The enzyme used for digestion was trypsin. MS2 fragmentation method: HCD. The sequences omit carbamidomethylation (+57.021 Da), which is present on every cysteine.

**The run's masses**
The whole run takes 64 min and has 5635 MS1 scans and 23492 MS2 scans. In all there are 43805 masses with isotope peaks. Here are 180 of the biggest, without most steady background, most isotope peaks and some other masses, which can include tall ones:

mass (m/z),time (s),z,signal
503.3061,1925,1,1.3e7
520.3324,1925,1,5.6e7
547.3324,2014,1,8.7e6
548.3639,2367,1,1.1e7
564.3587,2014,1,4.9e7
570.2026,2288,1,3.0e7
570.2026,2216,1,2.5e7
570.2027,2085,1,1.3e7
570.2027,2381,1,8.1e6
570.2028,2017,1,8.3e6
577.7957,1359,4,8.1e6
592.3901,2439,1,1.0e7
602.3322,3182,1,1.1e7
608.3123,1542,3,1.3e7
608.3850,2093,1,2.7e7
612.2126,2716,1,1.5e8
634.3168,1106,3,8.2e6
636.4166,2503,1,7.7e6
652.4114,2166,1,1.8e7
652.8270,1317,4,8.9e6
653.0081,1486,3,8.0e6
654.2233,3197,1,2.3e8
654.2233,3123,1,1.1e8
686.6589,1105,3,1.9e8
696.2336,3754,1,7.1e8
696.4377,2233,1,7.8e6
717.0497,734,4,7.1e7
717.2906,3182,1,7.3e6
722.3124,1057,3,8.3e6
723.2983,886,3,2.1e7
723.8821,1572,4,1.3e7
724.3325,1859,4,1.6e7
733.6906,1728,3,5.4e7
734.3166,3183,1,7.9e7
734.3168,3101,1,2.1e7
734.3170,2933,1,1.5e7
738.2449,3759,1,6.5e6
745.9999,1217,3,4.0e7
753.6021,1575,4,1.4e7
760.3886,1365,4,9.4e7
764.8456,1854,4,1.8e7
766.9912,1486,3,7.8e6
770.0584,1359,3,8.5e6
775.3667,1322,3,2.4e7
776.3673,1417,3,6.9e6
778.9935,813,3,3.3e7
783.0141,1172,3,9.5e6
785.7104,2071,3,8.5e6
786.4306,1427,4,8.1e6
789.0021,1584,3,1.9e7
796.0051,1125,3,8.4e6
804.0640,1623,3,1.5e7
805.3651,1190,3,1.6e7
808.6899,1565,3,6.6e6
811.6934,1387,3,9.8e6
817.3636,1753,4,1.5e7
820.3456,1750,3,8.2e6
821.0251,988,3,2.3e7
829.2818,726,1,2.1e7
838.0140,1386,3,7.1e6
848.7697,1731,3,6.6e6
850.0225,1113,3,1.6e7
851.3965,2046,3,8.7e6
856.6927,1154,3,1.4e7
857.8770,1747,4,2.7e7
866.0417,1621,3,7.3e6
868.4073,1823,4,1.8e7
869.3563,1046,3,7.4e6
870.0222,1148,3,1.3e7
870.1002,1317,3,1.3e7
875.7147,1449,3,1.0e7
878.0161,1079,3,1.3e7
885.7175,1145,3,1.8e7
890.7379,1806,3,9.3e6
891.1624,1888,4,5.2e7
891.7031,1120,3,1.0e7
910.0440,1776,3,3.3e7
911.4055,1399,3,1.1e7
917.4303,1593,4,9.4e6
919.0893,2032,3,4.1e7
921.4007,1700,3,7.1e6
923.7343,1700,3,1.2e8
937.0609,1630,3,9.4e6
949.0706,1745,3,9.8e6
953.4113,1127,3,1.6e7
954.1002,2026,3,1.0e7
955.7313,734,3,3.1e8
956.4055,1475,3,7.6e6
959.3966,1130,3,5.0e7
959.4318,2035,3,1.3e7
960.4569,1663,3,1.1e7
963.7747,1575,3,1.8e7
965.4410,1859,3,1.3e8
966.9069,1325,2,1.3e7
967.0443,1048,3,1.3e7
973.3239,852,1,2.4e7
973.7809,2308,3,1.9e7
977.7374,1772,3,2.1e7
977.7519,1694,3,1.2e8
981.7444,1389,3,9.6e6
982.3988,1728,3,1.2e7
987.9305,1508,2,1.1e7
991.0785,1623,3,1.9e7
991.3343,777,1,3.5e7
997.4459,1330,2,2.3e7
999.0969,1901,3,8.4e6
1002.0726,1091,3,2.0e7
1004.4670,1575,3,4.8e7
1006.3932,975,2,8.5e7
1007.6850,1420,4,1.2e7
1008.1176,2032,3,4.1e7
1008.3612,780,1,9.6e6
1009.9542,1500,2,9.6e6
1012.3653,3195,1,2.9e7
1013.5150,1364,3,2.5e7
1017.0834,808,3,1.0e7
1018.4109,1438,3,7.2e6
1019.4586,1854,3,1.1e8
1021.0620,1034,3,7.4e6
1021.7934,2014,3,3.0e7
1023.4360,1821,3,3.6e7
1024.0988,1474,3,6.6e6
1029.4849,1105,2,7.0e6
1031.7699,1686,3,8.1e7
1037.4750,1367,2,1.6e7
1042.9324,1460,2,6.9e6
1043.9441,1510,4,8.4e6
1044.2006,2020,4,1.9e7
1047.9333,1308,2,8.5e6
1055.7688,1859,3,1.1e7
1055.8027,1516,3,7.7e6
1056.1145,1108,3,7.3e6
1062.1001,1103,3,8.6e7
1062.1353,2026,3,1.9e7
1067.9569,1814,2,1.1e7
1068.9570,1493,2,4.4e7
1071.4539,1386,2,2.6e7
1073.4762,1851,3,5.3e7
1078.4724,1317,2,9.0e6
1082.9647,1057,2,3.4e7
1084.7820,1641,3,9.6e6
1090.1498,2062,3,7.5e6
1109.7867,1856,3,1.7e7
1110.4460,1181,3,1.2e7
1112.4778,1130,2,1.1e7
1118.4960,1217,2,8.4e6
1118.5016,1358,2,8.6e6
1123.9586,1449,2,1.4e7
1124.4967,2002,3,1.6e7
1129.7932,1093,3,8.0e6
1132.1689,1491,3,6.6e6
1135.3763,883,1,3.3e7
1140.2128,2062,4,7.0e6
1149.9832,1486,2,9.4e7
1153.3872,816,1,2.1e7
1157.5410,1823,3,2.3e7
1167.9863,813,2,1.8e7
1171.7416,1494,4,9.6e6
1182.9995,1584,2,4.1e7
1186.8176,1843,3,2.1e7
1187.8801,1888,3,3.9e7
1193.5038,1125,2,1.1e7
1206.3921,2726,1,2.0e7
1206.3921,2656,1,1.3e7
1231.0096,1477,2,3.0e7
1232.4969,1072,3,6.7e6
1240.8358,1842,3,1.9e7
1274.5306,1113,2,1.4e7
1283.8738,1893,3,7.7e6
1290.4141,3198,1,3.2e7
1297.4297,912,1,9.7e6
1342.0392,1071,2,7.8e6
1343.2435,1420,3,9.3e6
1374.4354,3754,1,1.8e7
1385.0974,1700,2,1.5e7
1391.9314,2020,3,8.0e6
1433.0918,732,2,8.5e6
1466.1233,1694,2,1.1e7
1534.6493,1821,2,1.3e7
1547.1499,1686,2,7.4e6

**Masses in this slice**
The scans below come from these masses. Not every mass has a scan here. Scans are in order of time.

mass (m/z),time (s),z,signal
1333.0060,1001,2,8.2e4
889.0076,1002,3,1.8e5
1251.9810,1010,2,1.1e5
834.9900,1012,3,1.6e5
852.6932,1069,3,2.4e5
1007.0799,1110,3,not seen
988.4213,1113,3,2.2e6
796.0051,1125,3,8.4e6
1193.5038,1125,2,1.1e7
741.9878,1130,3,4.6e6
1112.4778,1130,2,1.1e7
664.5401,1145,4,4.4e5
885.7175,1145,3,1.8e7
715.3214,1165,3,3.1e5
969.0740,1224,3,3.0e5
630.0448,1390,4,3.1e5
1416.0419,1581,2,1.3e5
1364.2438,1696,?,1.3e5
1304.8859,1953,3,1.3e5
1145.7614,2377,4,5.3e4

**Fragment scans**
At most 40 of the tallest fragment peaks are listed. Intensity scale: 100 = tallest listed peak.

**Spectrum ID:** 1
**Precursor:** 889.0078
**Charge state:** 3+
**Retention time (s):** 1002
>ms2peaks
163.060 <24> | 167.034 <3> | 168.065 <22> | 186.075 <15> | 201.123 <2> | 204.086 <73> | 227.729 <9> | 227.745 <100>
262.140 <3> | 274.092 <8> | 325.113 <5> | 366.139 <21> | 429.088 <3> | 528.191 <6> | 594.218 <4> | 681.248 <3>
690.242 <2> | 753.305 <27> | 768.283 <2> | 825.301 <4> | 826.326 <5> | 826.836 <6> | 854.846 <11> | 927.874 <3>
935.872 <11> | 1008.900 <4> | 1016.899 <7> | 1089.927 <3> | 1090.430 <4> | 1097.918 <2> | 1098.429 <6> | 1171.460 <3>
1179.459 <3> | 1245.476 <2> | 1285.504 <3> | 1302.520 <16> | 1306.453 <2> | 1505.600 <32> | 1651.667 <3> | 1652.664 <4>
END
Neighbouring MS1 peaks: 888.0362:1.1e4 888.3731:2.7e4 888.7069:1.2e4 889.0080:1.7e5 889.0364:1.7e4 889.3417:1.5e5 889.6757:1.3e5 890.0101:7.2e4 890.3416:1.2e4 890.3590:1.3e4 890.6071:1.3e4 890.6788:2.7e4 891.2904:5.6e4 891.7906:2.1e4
Assignments: 262.14 (y2 +DK), 594.22 (y5 +CGD), 681.25 (y6 +S), 768.28 (y7 +S), 825.30 (y8 +G), 201.12 (b2 +VT), 168.07 (oxonium HexNAc-2H2O), 186.08 (oxonium HexNAc-H2O), 204.09 (oxonium HexNAc), 366.14 (oxonium HexHexNAc), 528.19 (oxonium Hex2HexNAc), 753.31 (Y1^2), 854.85 (Y2^2), 927.87 (Y2+Fuc^2), 935.87 (Y3^2), 1016.90 (Y4^2), 1097.92 (Y5^2), 1302.52 (Y0), 1505.60 (Y1), 1651.67 (Y1+Fuc), 1652.66 (Y1+Fuc M+1)
Plausible peptides:
- VTYNGSSCGDDK carrying about 1362 Da of N-glycan of unsettled composition (good, 90%)

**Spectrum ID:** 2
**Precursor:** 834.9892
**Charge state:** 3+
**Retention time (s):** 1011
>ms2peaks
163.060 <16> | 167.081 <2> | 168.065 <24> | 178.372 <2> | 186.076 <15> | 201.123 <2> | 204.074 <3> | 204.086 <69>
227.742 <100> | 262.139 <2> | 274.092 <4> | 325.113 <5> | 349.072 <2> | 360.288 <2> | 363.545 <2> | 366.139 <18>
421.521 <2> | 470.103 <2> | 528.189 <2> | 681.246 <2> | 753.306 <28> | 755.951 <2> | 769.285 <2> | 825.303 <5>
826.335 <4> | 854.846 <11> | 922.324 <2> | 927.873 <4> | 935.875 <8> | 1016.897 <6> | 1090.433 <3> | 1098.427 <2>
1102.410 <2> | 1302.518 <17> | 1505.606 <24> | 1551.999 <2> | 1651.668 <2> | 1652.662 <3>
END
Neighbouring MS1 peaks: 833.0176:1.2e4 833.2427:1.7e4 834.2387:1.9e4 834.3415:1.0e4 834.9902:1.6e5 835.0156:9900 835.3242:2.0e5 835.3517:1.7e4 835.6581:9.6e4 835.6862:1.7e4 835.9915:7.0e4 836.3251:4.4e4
Assignments: 262.14 (y2 +DK), 681.25 (y6), 825.30 (y8 +GS), 1102.41 (y10 +YN), 201.12 (b2 +VT), 922.32 (y9-17), 168.07 (oxonium HexNAc-2H2O), 186.08 (oxonium HexNAc-H2O), 204.09 (oxonium HexNAc), 366.14 (oxonium HexHexNAc), 528.19 (oxonium Hex2HexNAc), 753.31 (Y1^2), 826.34 (Y1+Fuc^2), 854.85 (Y2^2), 927.87 (Y2+Fuc^2), 935.88 (Y3^2), 1016.90 (Y4^2), 1302.52 (Y0), 1505.61 (Y1), 1651.67 (Y1+Fuc), 1652.66 (Y1+Fuc M+1)
Plausible peptides:
- VTYN(HexNAc2Hex4Fuc1)GSSCGDDK (good, 90%)

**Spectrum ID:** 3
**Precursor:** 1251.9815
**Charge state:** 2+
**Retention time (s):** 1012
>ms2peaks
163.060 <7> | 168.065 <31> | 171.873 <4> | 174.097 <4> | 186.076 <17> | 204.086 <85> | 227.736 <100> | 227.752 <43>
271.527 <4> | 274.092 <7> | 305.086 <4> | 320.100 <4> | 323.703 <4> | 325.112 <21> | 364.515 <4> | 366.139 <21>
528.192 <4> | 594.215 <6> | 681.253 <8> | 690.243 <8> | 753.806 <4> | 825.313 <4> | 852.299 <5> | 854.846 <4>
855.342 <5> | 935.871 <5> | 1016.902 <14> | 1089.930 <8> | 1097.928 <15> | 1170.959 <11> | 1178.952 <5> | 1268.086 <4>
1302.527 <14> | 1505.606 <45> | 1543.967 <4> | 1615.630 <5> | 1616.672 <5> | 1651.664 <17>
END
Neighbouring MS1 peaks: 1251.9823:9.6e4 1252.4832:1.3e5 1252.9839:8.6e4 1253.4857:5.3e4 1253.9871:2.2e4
Assignments: 594.22 (y5), 681.25 (y6 +S), 825.31 (y8 +GS), 168.07 (oxonium HexNAc-2H2O), 186.08 (oxonium HexNAc-H2O), 204.09 (oxonium HexNAc), 366.14 (oxonium HexHexNAc), 528.19 (oxonium Hex2HexNAc), 854.85 (Y2^2), 935.87 (Y3^2), 1016.90 (Y4^2), 1097.93 (Y5^2), 1302.53 (Y0), 1505.61 (Y1), 1651.66 (Y1+Fuc), 855.34 (Y2^2 M+1)
Plausible peptides:
- VTYN(HexNAc2Hex4Fuc1)GSSCGDDK (good, 90%)

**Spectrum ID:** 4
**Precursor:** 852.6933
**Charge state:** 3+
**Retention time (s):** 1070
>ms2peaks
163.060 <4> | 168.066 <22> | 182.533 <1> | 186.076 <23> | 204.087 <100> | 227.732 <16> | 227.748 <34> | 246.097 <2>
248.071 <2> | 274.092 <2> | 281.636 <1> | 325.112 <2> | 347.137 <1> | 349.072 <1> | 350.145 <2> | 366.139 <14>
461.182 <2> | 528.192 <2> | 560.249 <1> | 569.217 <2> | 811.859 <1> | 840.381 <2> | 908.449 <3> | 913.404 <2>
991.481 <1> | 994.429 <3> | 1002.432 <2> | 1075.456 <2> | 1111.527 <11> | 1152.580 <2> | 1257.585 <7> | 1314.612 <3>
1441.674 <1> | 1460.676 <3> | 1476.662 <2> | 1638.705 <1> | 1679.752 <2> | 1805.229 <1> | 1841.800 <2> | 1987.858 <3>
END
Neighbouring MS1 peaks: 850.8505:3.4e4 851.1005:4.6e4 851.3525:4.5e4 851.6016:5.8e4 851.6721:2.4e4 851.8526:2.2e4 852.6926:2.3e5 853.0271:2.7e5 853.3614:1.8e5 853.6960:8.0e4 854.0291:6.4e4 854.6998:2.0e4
Assignments: 248.07 (b2 +SC), 347.14 (b3 +V), 461.18 (b4 +N), 560.25 (b5 +V), 168.07 (oxonium HexNAc-2H2O), 186.08 (oxonium HexNAc-H2O), 204.09 (oxonium HexNAc), 366.14 (oxonium HexHexNAc), 528.19 (oxonium Hex2HexNAc), 908.45 (Y0), 1111.53 (Y1), 1257.59 (Y1+Fuc), 1314.61 (Y2), 1460.68 (Y2+Fuc), 1476.66 (Y3), 1638.71 (Y4)
Plausible peptides:
- SCVN(HexNAc5Hex3Fuc1)VTTK (good, 90%)

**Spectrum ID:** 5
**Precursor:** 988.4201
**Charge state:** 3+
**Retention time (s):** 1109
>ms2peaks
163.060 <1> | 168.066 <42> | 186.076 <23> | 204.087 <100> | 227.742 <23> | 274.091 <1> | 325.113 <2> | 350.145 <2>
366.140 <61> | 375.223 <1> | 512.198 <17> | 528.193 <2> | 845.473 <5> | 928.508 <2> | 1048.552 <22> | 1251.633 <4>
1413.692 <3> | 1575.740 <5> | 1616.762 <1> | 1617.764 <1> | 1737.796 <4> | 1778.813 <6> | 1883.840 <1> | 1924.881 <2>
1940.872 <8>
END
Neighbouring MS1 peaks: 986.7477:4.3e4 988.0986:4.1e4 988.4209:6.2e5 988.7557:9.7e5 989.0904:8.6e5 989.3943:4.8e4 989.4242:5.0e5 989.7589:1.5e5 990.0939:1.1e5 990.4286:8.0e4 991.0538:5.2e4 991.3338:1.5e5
Assignments: nothing assigned
Plausible peptides: no peptide assigned

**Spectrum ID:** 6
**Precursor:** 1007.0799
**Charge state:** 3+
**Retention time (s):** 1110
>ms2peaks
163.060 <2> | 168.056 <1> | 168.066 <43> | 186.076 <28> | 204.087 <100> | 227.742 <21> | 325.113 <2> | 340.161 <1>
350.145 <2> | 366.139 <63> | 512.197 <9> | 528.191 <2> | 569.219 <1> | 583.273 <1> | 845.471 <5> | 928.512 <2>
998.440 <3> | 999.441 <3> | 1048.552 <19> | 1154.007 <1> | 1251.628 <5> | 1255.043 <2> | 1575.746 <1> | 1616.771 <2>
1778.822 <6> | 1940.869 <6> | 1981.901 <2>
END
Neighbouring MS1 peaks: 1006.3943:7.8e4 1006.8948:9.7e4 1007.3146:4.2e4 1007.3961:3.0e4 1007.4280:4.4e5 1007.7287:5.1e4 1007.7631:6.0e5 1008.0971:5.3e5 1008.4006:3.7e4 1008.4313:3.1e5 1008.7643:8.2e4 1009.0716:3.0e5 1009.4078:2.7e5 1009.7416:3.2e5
Assignments: nothing assigned
Plausible peptides: no reliable match

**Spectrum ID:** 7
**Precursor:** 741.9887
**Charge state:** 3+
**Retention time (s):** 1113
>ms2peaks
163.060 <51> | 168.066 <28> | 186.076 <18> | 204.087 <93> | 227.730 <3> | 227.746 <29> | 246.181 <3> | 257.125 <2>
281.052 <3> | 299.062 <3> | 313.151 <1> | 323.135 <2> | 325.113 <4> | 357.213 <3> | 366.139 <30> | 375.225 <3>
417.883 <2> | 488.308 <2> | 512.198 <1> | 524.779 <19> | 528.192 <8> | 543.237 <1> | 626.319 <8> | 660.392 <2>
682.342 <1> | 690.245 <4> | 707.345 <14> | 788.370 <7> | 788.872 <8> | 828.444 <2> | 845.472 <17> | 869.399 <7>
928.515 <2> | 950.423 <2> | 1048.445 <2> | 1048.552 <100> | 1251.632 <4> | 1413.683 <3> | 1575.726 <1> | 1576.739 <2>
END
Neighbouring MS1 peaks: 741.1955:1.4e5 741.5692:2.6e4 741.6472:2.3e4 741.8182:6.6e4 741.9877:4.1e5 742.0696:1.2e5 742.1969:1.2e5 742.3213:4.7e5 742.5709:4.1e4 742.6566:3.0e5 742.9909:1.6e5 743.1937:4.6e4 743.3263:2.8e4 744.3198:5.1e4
Assignments: 246.18 (y2 +VK), 375.23 (y3 +E), 488.31 (y4 +I), 660.39 (y6 +AT), 257.13 (b3 +ANA), 357.21 (y3-18), 682.34 (b7-17), 168.07 (oxonium HexNAc-2H2O), 186.08 (oxonium HexNAc-H2O), 204.09 (oxonium HexNAc), 366.14 (oxonium HexHexNAc), 417.88 (Y2^3), 524.78 (Y1^2), 528.19 (oxonium Hex2HexNAc), 626.32 (Y2^2), 707.35 (Y3^2), 788.37 (Y4^2), 845.47 (Y0), 869.40 (Y5^2), 1048.55 (Y1), 1251.63 (Y2), 1413.68 (Y3), 1575.73 (Y4), 788.87 (Y4^2 M+1), 1576.74 (Y4 M+1)
Plausible peptides:
- ANATIEVK with an N-glycan of about 1378 Da, composition not settled (good, 90%)

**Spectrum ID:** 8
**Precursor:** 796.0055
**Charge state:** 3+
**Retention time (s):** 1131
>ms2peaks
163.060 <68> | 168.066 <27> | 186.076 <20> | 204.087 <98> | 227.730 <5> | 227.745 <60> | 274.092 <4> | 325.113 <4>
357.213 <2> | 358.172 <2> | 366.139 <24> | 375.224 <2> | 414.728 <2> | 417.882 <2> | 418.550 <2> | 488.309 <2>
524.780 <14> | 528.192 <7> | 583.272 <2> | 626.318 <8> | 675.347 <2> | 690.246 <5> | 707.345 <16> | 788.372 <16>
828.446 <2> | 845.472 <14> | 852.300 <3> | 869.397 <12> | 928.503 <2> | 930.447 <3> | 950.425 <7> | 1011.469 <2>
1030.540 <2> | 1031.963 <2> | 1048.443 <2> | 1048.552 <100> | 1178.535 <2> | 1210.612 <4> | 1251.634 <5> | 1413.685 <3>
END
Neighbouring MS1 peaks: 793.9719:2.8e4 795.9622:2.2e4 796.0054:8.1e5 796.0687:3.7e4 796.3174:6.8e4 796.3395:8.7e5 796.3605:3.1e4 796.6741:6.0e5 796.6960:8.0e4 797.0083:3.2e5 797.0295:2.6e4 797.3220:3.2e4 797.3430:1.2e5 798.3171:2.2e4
Assignments: 375.22 (y3 +EVK), 488.31 (y4 +I), 358.17 (b4), 357.21 (y3-18), 583.27 (b6-17), 168.07 (oxonium HexNAc-2H2O), 186.08 (oxonium HexNAc-H2O), 204.09 (oxonium HexNAc), 366.14 (oxonium HexHexNAc), 417.88 (Y2^3), 524.78 (Y1^2), 528.19 (oxonium Hex2HexNAc), 626.32 (Y2^2), 707.35 (Y3^2), 788.37 (Y4^2), 845.47 (Y0), 869.40 (Y5^2), 1048.55 (Y1), 1251.63 (Y2), 1413.69 (Y3)
Plausible peptides:
- ANATIEVK plus an N-glycan near 1541 Da; its composition is open (good, 90%)

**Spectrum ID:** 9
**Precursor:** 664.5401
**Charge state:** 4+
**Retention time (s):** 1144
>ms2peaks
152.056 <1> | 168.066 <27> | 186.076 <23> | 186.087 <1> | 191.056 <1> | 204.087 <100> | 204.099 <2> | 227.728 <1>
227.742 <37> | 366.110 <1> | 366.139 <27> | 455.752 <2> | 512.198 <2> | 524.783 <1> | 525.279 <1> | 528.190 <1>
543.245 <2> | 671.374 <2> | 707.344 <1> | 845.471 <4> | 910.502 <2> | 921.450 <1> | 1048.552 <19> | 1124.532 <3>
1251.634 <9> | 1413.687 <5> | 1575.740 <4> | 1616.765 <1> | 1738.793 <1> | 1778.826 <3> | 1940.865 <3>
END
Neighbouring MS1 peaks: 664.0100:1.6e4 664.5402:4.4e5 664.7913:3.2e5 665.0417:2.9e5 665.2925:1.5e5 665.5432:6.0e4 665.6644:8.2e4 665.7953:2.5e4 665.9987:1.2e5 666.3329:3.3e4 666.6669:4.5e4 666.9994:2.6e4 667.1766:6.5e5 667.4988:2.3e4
Assignments: nothing assigned
Plausible peptides: none found

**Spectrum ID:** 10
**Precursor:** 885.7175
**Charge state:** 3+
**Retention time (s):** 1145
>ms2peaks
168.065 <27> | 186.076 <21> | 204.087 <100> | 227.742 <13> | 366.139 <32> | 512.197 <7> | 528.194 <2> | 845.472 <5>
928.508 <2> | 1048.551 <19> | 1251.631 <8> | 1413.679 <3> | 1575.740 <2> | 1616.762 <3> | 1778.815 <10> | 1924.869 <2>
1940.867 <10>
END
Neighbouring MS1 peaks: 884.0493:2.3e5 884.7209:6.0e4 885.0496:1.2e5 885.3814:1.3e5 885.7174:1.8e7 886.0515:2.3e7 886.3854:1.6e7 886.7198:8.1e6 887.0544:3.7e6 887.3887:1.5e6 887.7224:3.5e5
Assignments: nothing assigned
Plausible peptides: unassigned

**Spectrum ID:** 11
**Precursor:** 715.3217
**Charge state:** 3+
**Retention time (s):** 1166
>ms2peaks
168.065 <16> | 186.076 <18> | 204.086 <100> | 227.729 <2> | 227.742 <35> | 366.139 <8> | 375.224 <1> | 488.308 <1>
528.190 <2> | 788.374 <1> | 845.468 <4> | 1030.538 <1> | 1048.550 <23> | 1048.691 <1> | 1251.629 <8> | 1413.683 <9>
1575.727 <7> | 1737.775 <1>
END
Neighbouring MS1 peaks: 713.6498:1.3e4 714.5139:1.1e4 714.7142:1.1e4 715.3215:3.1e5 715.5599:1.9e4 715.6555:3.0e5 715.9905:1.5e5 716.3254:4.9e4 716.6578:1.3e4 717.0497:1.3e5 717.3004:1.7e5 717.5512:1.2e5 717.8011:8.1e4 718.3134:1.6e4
Assignments: 375.22 (y3 +EVK), 488.31 (y4 +I), 168.07 (oxonium HexNAc-2H2O), 186.08 (oxonium HexNAc-H2O), 204.09 (oxonium HexNAc), 366.14 (oxonium HexHexNAc), 528.19 (oxonium Hex2HexNAc), 788.37 (Y4^2), 845.47 (Y0), 1048.55 (Y1), 1251.63 (Y2), 1413.68 (Y3), 1575.73 (Y4), 1737.78 (Y5)
Plausible peptides:
- AN(HexNAc4Hex3)ATIEVK (good, 90%)

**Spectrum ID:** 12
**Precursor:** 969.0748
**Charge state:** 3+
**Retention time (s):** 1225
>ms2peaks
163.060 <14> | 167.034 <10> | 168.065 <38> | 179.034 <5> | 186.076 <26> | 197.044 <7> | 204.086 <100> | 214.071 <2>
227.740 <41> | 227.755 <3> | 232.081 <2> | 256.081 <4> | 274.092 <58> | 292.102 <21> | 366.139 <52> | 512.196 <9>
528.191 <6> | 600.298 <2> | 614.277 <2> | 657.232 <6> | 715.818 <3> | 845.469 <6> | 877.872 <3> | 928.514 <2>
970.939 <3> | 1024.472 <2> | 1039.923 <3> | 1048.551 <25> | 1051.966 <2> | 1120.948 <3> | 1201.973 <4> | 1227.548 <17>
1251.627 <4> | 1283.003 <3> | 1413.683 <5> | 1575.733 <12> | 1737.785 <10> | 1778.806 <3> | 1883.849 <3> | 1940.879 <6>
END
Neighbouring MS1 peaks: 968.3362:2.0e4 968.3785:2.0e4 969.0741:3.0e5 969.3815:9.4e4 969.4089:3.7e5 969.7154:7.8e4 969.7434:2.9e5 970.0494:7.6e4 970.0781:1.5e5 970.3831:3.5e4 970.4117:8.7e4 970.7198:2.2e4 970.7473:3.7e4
Assignments: nothing assigned
Plausible peptides: no confident match

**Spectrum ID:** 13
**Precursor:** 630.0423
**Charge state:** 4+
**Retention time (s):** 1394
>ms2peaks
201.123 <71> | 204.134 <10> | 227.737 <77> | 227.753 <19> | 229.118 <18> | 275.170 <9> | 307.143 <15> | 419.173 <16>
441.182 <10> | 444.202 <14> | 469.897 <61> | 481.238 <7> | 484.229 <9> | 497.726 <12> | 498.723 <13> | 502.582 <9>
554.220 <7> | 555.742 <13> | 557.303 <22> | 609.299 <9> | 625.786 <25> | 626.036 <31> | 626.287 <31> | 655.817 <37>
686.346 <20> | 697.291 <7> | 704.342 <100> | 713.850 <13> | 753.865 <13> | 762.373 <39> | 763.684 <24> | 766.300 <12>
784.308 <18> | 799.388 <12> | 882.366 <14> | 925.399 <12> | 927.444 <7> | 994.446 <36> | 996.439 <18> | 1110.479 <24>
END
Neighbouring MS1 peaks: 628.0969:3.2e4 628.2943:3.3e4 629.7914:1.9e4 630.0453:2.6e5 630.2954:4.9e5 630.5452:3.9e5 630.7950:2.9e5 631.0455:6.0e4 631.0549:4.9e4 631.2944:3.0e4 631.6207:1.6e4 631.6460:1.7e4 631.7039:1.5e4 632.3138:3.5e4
Assignments: 307.14 (y2 +CK), 444.20 (y3 +H), 799.39 (y7), 927.44 (y9 +GA), 655.82 (y14^2), 704.34 (y15^2 +P), 469.90 (y15^3), 763.68 (y24^3), 229.12 (b2 +DL), 925.40 (b9), 996.44 (b10 +A), 498.72 (b10^2), 1110.48 (b11 +N), 555.74 (b11^2), 201.12 (a2), 625.79 (precursor-17^4), 481.24 (int. PPSGAA), 626.04 (precursor-17^4 M+1), 626.29 (precursor-17^4 M+2)
Plausible peptides:
- DLSEGHSAQANPPSGAAGAGNALHCK (good, 90%)
Probable co-eluting peptide: TEGHEETPLPPAQSQTQEGGPAAGK, charge 4, m/z 630.05; its peaks: 204.13 (y2), 275.17 (y3), 554.22 (b5), 557.30 (y7), 686.35 (y8), 784.31 (b7), 994.45 (b9)

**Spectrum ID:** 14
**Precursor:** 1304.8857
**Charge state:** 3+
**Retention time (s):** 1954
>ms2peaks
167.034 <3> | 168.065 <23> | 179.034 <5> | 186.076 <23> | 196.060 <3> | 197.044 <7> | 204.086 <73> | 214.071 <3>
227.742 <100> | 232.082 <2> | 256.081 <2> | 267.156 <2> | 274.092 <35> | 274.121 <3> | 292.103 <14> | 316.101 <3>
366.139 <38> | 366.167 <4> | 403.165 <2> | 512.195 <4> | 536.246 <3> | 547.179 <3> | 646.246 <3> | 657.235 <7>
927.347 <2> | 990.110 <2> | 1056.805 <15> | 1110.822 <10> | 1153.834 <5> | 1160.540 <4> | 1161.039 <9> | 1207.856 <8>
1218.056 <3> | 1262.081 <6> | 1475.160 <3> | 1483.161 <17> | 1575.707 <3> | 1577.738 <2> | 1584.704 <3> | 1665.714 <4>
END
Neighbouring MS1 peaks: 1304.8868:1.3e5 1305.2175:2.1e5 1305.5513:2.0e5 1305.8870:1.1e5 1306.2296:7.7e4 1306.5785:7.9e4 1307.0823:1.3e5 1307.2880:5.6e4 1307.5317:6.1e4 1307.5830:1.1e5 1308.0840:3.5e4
Assignments: nothing assigned
Plausible peptides: unidentified

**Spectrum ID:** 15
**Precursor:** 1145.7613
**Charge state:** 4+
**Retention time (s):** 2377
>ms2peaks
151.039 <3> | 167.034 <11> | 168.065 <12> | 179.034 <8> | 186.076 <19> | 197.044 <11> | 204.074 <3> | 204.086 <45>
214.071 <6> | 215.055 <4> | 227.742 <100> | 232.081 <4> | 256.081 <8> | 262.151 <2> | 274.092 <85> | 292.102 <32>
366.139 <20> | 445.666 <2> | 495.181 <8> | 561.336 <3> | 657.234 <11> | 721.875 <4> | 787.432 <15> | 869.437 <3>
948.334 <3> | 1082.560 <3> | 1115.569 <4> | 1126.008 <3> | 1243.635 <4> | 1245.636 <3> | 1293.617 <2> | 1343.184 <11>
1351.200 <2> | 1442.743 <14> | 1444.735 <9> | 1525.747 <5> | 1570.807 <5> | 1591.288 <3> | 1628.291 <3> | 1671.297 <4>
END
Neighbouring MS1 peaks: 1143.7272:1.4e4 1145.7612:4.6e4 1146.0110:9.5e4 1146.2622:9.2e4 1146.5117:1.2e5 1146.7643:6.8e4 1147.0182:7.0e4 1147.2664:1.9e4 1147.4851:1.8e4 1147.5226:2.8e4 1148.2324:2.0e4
Assignments: nothing assigned
Plausible peptides: none found

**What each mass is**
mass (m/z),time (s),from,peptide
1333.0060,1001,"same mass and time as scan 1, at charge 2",VTYNGSSCGDDK carrying about 1362 Da of N-glycan of unsettled composition
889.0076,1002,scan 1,VTYNGSSCGDDK plus an N-glycan near 1362 Da; its composition is open
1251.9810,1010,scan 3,VTYN(HexNAc2Hex4Fuc1)GSSCGDDK
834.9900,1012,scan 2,VTYN(HexNAc2Hex4Fuc1)GSSCGDDK
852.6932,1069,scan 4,SCVN(HexNAc5Hex3Fuc1)VTTK
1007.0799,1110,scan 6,not assigned
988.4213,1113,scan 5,not assigned
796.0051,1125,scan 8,"ANATIEVK with an N-glycan of about 1541 Da, composition not settled"
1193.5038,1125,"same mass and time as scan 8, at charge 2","ANATIEVK, glycosylated (about 1541 Da of glycan, composition uncertain)"
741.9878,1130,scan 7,ANATIEVK plus an N-glycan near 1378 Da; its composition is open
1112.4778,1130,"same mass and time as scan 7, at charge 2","ANATIEVK with an N-glycan of about 1378 Da, composition not settled"
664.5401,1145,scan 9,not assigned
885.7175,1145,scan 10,not assigned
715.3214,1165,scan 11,AN(HexNAc4Hex3)ATIEVK
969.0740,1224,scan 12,not assigned
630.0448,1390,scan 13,DLSEGHSAQANPPSGAAGAGNALHCK
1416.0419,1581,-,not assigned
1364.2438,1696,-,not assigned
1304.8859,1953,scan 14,not assigned
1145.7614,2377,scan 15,not assigned